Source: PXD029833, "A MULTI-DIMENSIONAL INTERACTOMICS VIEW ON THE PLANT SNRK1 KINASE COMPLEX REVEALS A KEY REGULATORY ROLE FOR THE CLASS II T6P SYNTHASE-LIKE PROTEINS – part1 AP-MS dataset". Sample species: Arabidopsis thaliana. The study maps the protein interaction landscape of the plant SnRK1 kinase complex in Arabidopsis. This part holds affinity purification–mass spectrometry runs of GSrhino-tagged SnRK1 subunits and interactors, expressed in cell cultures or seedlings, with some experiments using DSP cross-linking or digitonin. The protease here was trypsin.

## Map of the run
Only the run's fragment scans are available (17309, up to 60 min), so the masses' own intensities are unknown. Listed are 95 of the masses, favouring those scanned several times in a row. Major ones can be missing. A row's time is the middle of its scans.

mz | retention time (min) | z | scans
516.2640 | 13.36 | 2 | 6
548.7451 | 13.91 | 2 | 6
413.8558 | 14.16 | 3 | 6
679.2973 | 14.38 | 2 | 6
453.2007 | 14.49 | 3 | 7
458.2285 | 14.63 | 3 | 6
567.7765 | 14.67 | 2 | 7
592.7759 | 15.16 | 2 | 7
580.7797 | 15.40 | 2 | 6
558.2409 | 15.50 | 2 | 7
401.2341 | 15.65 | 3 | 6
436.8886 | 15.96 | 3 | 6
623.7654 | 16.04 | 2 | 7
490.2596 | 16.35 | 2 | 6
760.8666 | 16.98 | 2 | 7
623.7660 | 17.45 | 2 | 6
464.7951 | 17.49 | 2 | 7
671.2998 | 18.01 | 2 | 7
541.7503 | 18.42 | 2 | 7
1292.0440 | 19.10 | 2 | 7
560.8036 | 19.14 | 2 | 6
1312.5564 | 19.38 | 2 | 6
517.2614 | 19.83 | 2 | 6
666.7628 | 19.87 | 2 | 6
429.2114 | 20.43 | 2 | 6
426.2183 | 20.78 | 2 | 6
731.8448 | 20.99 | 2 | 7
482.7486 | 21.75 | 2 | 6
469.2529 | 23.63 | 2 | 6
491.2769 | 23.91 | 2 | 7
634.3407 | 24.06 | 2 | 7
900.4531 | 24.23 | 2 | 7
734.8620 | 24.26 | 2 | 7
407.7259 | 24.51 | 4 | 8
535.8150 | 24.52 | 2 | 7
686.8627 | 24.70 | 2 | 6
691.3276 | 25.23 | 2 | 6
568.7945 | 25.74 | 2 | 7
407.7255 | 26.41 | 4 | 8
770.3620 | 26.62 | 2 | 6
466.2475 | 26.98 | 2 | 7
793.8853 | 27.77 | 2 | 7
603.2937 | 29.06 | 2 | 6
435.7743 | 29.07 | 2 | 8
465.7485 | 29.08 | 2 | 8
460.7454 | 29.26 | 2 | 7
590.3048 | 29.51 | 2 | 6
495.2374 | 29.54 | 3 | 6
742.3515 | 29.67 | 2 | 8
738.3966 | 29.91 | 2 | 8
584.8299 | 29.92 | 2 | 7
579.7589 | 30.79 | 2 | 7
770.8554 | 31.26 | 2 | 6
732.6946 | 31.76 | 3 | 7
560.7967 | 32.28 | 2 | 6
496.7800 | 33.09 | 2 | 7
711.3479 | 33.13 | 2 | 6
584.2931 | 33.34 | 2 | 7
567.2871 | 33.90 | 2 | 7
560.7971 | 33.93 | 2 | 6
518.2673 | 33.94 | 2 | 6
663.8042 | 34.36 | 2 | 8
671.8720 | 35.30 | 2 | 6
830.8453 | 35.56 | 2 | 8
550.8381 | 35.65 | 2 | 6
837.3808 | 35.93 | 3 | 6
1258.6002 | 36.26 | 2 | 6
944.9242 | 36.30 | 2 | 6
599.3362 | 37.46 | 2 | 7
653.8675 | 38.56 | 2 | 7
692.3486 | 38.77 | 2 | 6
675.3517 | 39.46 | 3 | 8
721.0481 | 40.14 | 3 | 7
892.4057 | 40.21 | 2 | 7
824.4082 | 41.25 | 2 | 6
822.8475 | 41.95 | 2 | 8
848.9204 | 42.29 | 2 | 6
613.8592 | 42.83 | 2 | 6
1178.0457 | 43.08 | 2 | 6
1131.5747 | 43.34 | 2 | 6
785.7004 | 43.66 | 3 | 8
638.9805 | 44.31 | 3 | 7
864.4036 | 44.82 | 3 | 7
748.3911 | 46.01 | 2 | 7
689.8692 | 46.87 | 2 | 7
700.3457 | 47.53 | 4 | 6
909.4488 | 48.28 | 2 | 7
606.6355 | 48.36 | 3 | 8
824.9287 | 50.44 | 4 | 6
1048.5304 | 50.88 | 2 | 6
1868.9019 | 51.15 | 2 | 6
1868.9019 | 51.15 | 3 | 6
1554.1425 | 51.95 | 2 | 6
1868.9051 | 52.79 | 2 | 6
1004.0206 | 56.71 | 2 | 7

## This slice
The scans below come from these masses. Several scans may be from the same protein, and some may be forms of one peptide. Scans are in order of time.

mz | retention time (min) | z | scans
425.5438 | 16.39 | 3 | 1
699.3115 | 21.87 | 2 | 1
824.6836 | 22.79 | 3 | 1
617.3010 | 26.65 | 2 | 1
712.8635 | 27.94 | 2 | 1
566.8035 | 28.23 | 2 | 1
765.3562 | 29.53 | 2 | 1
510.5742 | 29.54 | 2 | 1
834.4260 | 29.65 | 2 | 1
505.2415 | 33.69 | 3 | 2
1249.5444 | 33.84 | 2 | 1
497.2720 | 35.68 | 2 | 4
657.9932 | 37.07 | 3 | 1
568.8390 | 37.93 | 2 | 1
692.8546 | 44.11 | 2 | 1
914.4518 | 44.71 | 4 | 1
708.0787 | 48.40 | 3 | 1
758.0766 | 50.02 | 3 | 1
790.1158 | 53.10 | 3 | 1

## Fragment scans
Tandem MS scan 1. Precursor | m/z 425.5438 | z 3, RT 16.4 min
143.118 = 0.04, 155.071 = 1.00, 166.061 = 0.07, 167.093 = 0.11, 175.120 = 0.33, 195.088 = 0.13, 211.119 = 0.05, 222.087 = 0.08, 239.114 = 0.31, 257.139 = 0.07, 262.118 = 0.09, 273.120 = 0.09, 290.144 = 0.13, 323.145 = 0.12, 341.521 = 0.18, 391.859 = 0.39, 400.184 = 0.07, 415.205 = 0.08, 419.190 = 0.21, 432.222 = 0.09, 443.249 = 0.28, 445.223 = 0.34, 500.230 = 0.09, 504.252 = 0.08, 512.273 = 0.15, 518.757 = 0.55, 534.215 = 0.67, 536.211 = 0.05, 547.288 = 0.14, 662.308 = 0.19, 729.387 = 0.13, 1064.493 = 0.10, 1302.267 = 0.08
Potential peptides:
1) THFGGLKDEDR | very high
Assignments: 175.120 [y1], 211.119 [a2], 239.114 [b2], 262.118 [internal-FGG], 273.120 [y2-17], 290.144 [y2], 323.145 [y5-17^2], 391.859 [y10^3], 419.190 [y3], 445.223 [y8^2], 500.230 [b5], 518.757 [y9^2], 534.215 [y4], 662.308 [y5]

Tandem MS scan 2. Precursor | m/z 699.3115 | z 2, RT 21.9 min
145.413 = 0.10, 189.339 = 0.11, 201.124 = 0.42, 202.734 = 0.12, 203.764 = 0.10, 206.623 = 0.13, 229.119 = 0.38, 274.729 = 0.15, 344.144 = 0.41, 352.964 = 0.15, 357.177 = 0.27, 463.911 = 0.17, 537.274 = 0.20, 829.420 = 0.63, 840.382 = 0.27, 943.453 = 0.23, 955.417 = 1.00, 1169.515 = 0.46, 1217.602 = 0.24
Potential peptides:
1) VEDVDSSEGSAFR | high
Assignments: 201.124 [a2], 229.119 [b2], 344.144 [b3], 537.274 [y5], 840.382 [y8], 955.417 [y9], 1169.515 [y11]

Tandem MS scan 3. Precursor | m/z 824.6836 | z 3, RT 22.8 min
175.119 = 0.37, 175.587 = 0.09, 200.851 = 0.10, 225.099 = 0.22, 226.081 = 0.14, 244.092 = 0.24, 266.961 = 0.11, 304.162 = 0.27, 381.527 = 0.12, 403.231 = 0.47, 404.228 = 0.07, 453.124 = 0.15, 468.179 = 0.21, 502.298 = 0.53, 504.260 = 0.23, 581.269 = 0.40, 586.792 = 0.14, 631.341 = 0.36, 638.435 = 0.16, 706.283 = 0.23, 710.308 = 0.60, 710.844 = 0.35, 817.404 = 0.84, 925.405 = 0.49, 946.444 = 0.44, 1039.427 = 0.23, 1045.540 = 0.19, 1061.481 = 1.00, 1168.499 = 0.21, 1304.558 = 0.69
Potential peptides:
1) SHENLESGANENEDEDAEVVER | very high
Assignments: 175.119 [y1], 225.099 [b2], 226.081 [b4-17^2], 244.092 [internal-EN], 304.162 [y2], 403.231 [y3], 468.179 [b4], 502.298 [y4], 581.269 [b5], 631.341 [y5], 706.283 [b13^2], 710.308 [b6], 817.404 [y7], 925.405 [b9], 946.444 [y8], 1039.427 [b10], 1061.481 [y9], 1168.499 [b11], 1304.558 [y11]

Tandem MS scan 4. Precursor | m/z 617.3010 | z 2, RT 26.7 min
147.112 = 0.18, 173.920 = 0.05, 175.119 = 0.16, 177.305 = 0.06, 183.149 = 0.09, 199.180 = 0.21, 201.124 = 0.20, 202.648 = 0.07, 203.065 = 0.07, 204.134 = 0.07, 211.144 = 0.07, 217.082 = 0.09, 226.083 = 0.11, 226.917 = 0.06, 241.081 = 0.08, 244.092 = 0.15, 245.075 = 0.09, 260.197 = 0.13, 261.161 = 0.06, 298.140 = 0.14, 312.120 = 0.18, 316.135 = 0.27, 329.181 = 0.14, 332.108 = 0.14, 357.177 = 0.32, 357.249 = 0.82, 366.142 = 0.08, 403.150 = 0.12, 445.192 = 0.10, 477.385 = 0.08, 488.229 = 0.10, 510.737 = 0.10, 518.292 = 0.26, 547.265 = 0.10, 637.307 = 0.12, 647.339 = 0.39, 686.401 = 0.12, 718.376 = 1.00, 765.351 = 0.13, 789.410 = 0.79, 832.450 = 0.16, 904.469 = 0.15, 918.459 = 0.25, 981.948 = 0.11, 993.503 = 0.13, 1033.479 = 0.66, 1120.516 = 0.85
Potential peptides:
1) LSDEAAEELTR | very high
Assignments: 175.119 [y1], 201.124 [b2], 203.065 [internal-SD], 217.082 [internal-DE-28], 245.075 [internal-DE], 298.140 [b3-18], 332.108 [internal-SDE], 403.150 [internal-SDEA], 445.192 [b4], 518.292 [y4], 647.339 [y5], 718.376 [y6], 789.410 [y7], 918.459 [y8], 1033.479 [y9], 1120.516 [y10]

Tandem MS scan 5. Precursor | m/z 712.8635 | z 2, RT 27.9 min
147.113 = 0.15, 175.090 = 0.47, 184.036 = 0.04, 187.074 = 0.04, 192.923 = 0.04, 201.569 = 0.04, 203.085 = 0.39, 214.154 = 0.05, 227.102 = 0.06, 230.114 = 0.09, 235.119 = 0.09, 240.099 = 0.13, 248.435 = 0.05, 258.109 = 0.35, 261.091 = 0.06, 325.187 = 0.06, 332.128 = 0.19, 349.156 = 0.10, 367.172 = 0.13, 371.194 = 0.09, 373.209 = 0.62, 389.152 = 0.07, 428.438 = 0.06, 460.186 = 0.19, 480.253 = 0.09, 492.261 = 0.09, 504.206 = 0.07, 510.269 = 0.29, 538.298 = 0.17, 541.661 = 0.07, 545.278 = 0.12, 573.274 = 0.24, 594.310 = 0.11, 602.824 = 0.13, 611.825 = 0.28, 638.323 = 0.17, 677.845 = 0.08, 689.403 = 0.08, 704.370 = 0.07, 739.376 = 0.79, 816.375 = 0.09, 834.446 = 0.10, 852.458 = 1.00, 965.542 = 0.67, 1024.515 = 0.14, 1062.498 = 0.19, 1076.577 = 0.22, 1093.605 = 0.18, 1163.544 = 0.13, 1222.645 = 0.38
Potential peptides: no peptide assigned

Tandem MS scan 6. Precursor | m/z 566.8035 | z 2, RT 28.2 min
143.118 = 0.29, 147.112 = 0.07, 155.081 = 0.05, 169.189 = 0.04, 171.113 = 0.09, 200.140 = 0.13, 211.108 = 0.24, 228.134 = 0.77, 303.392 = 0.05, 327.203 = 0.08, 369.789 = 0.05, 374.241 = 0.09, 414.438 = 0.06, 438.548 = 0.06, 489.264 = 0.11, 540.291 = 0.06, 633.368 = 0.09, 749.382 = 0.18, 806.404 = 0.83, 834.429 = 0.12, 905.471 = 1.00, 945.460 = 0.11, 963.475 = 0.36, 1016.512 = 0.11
Potential peptides:
1) VQVGPYDNLK | very high
Assignments: 147.112 [y1], 155.081 [internal-GP], 200.140 [a2], 211.108 [b2-17], 228.134 [b2], 327.203 [b3], 374.241 [y3], 489.264 [y4], 749.382 [y6], 806.404 [y7], 905.471 [y8], 1016.512 [y9-17]

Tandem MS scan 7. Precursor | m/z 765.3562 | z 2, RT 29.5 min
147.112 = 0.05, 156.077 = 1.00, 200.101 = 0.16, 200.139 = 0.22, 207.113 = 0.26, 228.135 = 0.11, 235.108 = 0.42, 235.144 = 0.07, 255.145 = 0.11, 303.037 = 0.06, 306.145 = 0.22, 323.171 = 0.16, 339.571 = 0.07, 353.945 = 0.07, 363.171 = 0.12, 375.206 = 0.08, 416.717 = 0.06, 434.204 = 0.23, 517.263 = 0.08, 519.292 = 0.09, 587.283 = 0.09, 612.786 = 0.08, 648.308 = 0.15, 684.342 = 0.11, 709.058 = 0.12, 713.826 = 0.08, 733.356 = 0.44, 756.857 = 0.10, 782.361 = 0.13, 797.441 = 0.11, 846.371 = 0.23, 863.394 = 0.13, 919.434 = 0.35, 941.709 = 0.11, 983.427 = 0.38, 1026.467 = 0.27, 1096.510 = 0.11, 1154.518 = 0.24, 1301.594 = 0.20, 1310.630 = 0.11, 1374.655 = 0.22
Potential peptides:
1) AYAQIHLDDM[+15.9949]TVH | very high
Assignments: 156.077 [y1], 200.101 [internal-AQ], 207.113 [a2], 235.108 [b2], 255.145 [y2], 306.145 [b3], 434.204 [b4], 612.786 [y10^2], 648.308 [y11^2], 684.342 [b6], 733.356 [prec-64^2], 797.441 [b7], 846.371 [y7], 919.434 [y8-64], 983.427 [y8], 1096.510 [y9], 1374.655 [b12]

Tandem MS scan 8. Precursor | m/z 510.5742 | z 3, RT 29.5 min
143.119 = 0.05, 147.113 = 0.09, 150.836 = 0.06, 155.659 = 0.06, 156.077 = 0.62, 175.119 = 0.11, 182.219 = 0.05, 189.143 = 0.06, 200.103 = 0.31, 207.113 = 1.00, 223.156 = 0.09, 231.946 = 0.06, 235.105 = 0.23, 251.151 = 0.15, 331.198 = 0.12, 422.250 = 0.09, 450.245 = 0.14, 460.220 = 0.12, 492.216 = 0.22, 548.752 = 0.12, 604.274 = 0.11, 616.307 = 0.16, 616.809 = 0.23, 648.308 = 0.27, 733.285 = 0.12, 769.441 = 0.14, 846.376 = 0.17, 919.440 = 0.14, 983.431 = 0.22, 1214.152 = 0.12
Same neutral mass as scan 7, in a different charge state and at about the same time. Recurring here: scan 7's b2, y1, y7, y8 and y11^2.
Potential peptides:
1) AYAQIHLDDM[+15.9949]TVH | very high
Assignments: 156.077 [y1], 200.103 [internal-AQ], 207.113 [a2], 223.156 [internal-IH-28], 235.105 [b2], 251.151 [internal-IH], 450.245 [internal-AQIH], 460.220 [y8-64^2], 492.216 [y8^2], 548.752 [y9^2], 604.274 [y10-17^2], 616.307 [y11-64^2], 616.809 [y11-64^2 13C], 648.308 [y11^2], 733.285 [y6], 846.376 [y7], 983.431 [y8]

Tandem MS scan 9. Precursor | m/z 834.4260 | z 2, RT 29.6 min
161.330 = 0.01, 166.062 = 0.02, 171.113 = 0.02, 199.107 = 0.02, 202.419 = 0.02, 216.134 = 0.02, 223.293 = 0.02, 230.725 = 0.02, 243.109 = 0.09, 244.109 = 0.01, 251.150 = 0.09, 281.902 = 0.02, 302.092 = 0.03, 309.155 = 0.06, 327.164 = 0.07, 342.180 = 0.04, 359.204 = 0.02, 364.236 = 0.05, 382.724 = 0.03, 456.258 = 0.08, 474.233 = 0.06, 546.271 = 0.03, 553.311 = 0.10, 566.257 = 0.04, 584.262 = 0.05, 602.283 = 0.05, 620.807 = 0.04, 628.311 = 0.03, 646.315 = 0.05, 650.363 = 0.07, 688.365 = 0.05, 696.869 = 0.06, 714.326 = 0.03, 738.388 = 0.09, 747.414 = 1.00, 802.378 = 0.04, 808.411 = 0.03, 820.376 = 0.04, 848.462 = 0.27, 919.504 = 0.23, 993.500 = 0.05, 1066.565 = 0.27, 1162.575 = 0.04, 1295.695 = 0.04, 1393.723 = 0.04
Potential peptides:
1) SSTPTQFATPPPPPSR | very high
Assignments: 171.113 [internal-TP-28], 199.107 [internal-TP], 342.180 [y3-17], 359.204 [y3], 456.258 [y4], 474.233 [internal-PTQF], 553.311 [y5], 584.262 [b6-18], 602.283 [b6], 650.363 [y6], 688.365 [y13-17^2], 696.869 [y13^2], 738.388 [y14-18^2], 747.414 [y7], 802.378 [b8-18], 820.376 [b8], 848.462 [y8], 919.504 [y9], 1066.565 [y10], 1295.695 [y12]

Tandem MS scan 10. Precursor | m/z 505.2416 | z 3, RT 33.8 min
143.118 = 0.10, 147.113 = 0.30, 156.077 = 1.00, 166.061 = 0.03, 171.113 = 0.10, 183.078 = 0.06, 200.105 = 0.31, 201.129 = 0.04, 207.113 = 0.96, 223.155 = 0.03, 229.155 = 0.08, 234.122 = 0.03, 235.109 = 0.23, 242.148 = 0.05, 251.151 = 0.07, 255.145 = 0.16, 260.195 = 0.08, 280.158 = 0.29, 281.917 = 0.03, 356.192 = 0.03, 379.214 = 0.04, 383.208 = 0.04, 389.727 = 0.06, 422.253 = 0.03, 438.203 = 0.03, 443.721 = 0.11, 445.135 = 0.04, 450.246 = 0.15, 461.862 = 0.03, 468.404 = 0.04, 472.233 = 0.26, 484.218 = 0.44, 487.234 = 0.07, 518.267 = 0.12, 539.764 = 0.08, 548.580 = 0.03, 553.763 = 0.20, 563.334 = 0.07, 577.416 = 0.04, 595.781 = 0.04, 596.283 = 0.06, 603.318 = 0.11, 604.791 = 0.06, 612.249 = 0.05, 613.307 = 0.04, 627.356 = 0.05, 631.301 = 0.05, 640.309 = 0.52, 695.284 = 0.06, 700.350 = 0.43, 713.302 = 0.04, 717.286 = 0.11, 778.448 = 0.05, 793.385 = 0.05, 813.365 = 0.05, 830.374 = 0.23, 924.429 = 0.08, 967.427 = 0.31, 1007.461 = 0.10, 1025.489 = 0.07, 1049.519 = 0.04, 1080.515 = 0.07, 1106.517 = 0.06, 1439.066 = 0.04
Against scan 7, the neutral mass is about 15.99 Da lighter. Shared peaks include that scan's b2, y1 and y2. Moved by the same mass, divided by the ion's charge: that scan's y7 to 830.374, y8 to 967.427, y9 to 1080.515, y10^2 to 604.791, y11^2 to 640.309.
Potential peptides:
1) AYAQIHLDDMTVH | very high
Assignments: 156.077 [y1], 200.105 [internal-AQ], 207.113 [a2], 223.155 [internal-IH-28], 235.109 [b2], 242.148 [internal-QI], 251.151 [internal-IH], 255.145 [y2], 356.192 [y3], 450.246 [internal-AQIH], 484.218 [y8^2], 487.234 [y4], 595.781 [y10-18^2], 596.283 [y10-17^2], 604.791 [y10^2], 631.301 [y11-18^2], 640.309 [y11^2], 717.286 [y6], 830.374 [y7], 967.427 [y8], 1080.515 [y9]

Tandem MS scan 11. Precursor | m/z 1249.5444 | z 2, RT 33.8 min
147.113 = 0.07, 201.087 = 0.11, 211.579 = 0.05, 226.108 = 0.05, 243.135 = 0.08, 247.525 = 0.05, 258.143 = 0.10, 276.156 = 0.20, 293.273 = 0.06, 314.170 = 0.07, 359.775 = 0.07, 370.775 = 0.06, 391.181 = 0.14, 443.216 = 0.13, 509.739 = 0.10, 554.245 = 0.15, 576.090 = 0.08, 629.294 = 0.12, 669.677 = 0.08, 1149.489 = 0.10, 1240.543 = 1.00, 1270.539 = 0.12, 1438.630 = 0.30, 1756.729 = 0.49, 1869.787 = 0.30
Potential peptides:
1) EALEWLDENQNSEKEEYDEK | very high
Assignments: 147.113 [y1], 201.087 [b2], 243.135 [internal-LE], 258.143 [y2-18], 276.156 [y2], 314.170 [b3], 391.181 [y3], 443.216 [b4], 554.245 [y4], 629.294 [b5], 1149.489 [y18^2], 1240.543 [prec-18^2], 1270.539 [y10], 1756.729 [y14], 1869.787 [y15]

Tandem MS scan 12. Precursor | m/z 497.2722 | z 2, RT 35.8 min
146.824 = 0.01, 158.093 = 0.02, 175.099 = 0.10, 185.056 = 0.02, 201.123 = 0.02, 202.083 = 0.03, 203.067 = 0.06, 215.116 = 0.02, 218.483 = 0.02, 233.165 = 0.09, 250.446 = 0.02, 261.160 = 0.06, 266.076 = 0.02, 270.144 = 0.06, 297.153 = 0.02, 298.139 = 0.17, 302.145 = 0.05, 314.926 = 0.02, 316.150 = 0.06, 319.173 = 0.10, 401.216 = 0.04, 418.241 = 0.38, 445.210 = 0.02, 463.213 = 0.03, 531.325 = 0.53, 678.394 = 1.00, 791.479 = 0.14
Potential peptides:
1) DSLFEVKR | high
Assignments: 158.093 [y1-17], 185.056 [b2-18], 201.123 [internal-SL], 203.067 [b2], 233.165 [internal-LF-28], 261.160 [internal-LF], 298.139 [b3-18], 316.150 [b3], 445.210 [b4-18], 531.325 [y4], 678.394 [y5], 791.479 [y6]

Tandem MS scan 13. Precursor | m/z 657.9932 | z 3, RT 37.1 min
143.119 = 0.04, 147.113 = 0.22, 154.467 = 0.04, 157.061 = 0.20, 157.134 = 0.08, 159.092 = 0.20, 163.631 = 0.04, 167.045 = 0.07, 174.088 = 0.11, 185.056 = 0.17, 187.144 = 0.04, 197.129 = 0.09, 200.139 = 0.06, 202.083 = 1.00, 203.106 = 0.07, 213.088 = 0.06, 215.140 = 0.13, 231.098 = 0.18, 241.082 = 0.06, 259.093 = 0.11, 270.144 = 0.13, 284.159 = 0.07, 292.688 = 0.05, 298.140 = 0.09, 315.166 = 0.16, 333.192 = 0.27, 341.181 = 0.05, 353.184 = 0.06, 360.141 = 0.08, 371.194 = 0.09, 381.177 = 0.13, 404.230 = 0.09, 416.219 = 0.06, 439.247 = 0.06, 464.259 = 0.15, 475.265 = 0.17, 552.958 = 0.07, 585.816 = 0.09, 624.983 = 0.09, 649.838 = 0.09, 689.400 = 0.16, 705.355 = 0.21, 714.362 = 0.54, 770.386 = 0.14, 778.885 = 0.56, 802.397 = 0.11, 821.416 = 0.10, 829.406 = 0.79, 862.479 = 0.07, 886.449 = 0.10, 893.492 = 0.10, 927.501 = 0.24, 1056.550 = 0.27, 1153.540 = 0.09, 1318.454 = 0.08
Potential peptides:
1) SNLTEEELETHTIAAWK | very high
Assignments: 147.113 [y1], 159.092 [imm(W)], 174.088 [a2], 185.056 [b2-17], 187.144 [internal-LT-28], 197.129 [internal-LT-18], 202.083 [b2], 213.088 [internal-TE-18], 215.140 [internal-LT], 231.098 [internal-TE], 241.082 [internal-EE-18], 259.093 [internal-EE], 298.140 [b3-17], 315.166 [b3], 333.192 [y2], 360.141 [internal-TEE], 404.230 [y3], 416.219 [b4], 464.259 [y8^2], 475.265 [y4], 649.838 [y11^2], 689.400 [y6], 705.355 [y12-18^2], 714.362 [y12^2], 778.885 [y13^2], 829.406 [y14^2], 927.501 [y8], 1056.550 [y9]

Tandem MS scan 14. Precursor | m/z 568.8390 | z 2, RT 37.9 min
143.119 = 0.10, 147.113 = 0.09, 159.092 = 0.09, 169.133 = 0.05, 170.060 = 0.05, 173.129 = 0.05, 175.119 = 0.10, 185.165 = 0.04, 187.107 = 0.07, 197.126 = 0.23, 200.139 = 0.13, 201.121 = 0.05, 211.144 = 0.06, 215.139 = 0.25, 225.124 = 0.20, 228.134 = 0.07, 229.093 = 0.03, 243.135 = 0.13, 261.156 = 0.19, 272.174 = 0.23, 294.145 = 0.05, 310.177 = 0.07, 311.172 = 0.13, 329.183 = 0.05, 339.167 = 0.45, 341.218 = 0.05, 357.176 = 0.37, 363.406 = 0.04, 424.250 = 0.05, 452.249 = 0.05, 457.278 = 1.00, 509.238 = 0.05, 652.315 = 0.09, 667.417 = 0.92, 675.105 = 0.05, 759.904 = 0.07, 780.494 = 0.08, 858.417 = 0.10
Potential peptides:
1) ELNIPIPVNK | very high
Assignments: 147.113 [y1], 200.139 [internal-LN-28], 211.144 [internal-IP], 215.139 [a2], 225.124 [b2-18], 228.134 [internal-LN], 243.135 [b2], 261.156 [y2], 311.172 [internal-PVN], 329.183 [a3], 339.167 [b3-18], 341.218 [internal-LNI], 357.176 [b3], 452.249 [b4-18], 457.278 [y4], 667.417 [y6], 780.494 [y7]

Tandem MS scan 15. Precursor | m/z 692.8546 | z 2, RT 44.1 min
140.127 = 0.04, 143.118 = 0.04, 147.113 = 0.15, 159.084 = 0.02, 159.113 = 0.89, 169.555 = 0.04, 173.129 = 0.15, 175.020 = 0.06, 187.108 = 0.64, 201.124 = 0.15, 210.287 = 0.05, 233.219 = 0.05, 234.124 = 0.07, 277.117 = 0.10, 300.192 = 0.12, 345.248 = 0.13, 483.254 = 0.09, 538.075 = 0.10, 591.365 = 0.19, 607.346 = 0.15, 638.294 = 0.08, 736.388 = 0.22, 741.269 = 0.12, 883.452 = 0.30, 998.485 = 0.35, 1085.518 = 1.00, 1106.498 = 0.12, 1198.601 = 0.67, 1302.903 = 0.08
Potential peptides:
1) SVLSDFEFDVVK | very high
Assignments: 147.113 [y1], 159.113 [a2], 173.129 [internal-LS-28], 187.108 [b2], 201.124 [internal-LS], 277.117 [internal-FE], 300.192 [b3], 345.248 [y3], 607.346 [y5], 736.388 [y6], 883.452 [y7], 998.485 [y8], 1085.518 [y9], 1198.601 [y10]

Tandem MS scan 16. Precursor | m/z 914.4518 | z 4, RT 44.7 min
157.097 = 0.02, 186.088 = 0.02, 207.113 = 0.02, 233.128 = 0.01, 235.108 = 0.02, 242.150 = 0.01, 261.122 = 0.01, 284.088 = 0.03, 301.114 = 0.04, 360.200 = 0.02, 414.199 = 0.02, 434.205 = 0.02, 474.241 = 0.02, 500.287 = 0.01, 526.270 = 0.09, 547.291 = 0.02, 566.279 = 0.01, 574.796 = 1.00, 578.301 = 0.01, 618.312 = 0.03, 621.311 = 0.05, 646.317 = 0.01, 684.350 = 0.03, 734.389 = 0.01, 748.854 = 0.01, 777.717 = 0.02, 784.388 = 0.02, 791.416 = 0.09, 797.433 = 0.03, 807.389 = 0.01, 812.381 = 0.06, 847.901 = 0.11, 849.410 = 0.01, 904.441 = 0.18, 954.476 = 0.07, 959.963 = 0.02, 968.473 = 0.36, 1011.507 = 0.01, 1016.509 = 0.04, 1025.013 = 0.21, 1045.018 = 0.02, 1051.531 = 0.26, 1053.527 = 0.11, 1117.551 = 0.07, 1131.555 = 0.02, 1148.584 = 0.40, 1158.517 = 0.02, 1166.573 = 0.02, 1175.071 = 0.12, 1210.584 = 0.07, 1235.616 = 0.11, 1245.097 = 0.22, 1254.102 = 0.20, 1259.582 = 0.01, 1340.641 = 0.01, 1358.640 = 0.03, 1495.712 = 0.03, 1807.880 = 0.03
Compared with scan 7, the neutral mass is about 2125.08 Da heavier. Shared peaks include that scan's b2, b4, b6 and b7.
Potential peptides:
1) AYAQIHLDDMTVHQALQLGQDASPPYGIFNGQR | very high
Assignments: 186.088 [internal-GQ], 207.113 [a2], 233.128 [internal-PY-28], 235.108 [b2], 242.150 [internal-QI], 261.122 [internal-PY], 301.114 [internal-GQD], 360.200 [y3], 414.199 [internal-LGQD], 434.205 [b4], 474.241 [y4], 526.270 [y9^2], 547.291 [b5], 566.279 [y10-17^2], 574.796 [y10^2], 578.301 [internal-PYGIF], 618.312 [y11^2], 621.311 [y5], 684.350 [b6], 734.389 [y6], 791.416 [y7], 797.433 [b7], 807.389 [b22^3], 812.381 [b14^2], 847.901 [b15^2], 904.441 [b16^2], 954.476 [y8], 959.963 [b17-17^2], 968.473 [b17^2], 1016.509 [y19^2], 1025.013 [b18^2], 1045.018 [b19-17^2], 1051.531 [y9], 1053.527 [b19^2], 1117.551 [b20^2], 1131.555 [y10-17], 1148.584 [y10], 1158.517 [b10], 1175.071 [b21^2], 1210.584 [b22^2], 1235.616 [y11], 1245.097 [b23-18^2], 1254.102 [b23^2], 1259.582 [b11], 1340.641 [b12-18], 1358.640 [b12], 1495.712 [b13], 1807.880 [b16]

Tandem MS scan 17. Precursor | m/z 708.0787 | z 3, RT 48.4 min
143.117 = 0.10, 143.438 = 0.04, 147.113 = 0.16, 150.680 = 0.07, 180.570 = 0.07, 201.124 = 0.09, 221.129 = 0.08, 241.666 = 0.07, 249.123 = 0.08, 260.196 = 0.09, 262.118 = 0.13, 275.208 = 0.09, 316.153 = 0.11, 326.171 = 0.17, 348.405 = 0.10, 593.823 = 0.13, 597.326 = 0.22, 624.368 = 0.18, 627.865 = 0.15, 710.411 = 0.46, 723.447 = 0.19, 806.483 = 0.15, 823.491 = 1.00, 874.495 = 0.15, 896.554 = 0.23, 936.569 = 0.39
Potential peptides:
1) GLKPDIVTFNTLLLSSYLK | very high
Assignments: 143.117 [a2], 147.113 [y1], 201.124 [internal-VT], 221.129 [internal-TF-28], 249.123 [internal-TF], 260.196 [y2], 262.118 [internal-FN], 326.171 [internal-PDI], 593.823 [b11^2], 597.326 [y5], 624.368 [b6], 710.411 [y6], 723.447 [b7], 806.483 [y14^2], 823.491 [y7], 936.569 [y8]

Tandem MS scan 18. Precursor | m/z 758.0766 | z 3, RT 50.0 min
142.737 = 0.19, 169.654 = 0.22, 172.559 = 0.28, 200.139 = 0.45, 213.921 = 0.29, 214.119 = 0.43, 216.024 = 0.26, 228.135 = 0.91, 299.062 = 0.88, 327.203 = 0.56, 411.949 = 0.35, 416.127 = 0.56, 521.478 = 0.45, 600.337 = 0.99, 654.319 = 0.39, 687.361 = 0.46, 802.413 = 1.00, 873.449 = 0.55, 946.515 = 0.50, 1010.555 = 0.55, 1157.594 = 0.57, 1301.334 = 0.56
Potential peptides:
1) NLVMQTLTTIGGVAAAMGPAVEK | high
Assignments: 200.139 [a2], 214.119 [internal-GGV], 228.135 [b2], 327.203 [b3], 600.337 [y6], 802.413 [y8], 873.449 [y9], 1157.594 [y13]

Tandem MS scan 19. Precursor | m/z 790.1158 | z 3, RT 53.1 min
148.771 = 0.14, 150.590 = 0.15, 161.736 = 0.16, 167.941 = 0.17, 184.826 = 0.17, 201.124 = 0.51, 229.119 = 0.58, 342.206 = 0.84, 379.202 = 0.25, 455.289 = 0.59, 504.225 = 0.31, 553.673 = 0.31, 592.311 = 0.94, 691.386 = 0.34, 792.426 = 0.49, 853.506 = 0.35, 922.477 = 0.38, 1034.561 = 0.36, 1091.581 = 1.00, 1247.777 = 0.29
Potential peptides:
1) DILLLDVAPLTLGIETVGGVMTK | high
Assignments: 201.124 [a2], 229.119 [b2], 342.206 [b3], 379.202 [y3], 455.289 [b4], 592.311 [y6], 691.386 [y7], 792.426 [y8], 853.506 [b8], 1034.561 [y10], 1091.581 [y11]

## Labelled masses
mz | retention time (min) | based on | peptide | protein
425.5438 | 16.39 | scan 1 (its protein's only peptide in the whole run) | THFGGLKDEDR | At5g08530 (rests on one peptide)
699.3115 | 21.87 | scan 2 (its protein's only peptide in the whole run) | VEDVDSSEGSAFR | ENAP1 (rests on one peptide)
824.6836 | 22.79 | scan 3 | SHENLESGANENEDEDAEVVER | Bms1-type G domain-containing protein (A0A178WK84)
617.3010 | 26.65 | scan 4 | LSDEAAEELTR | MCM4
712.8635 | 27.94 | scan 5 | unknown | -
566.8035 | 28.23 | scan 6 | VQVGPYDNLK | SNF4
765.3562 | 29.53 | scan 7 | AYAQIHLDDM[+15.9949]TVH | SNF4
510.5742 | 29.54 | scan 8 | AYAQIHLDDM[+15.9949]TVH | SNF4
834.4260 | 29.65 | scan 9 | SSTPTQFATPPPPPSR | MCM4
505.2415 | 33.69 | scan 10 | AYAQIHLDDMTVH | SNF4
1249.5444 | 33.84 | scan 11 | EALEWLDENQNSEKEEYDEK | BIP1 (or a close relative)
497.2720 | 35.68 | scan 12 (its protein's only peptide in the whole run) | DSLFEVKR | TBL14 (rests on one peptide)
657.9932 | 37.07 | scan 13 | SNLTEEELETHTIAAWK | SNF4
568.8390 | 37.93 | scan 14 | ELNIPIPVNK | Bms1-type G domain-containing protein (A0A178WK84)
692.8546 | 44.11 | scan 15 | SVLSDFEFDVVK | TH1
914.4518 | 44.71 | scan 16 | AYAQIHLDDMTVHQALQLGQDASPPYGIFNGQR | SNF4
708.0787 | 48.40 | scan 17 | GLKPDIVTFNTLLLSSYLK | At1g55890
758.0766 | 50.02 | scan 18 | NLVMQTLTTIGGVAAAMGPAVEK | MOR1
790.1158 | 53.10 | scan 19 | DILLLDVAPLTLGIETVGGVMTK | BIP1 (or a close relative)

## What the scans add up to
- Scans 3 and 14: 2 peptides of Bms1-type G domain-containing protein (AXX17_At1g06360, A0A178WK84). These scans cover residues 682-703 and 1040-1049 of its 1175 residues.
- Scans 4 and 9: 2 peptides of DNA replication licensing factor MCM4 (MCM4, Q0WVF5). These scans cover residues 43-58 and 677-687 of its 847 residues.
- Scans 6, 7, 8, 10, 13 and 16: 4 peptides of Sucrose nonfermenting 4-like protein (SNF4, Q944A6). These scans cover residues 227-243, 265-274 and 404-436 of its 487 residues.
- Scans 11 and 19: 2 peptides of Heat shock 70 kDa protein BIP1 (BIP1, Q9LKR3). These scans cover residues 421-443 and 608-627 of its 669 residues. Each could also come from a close relative.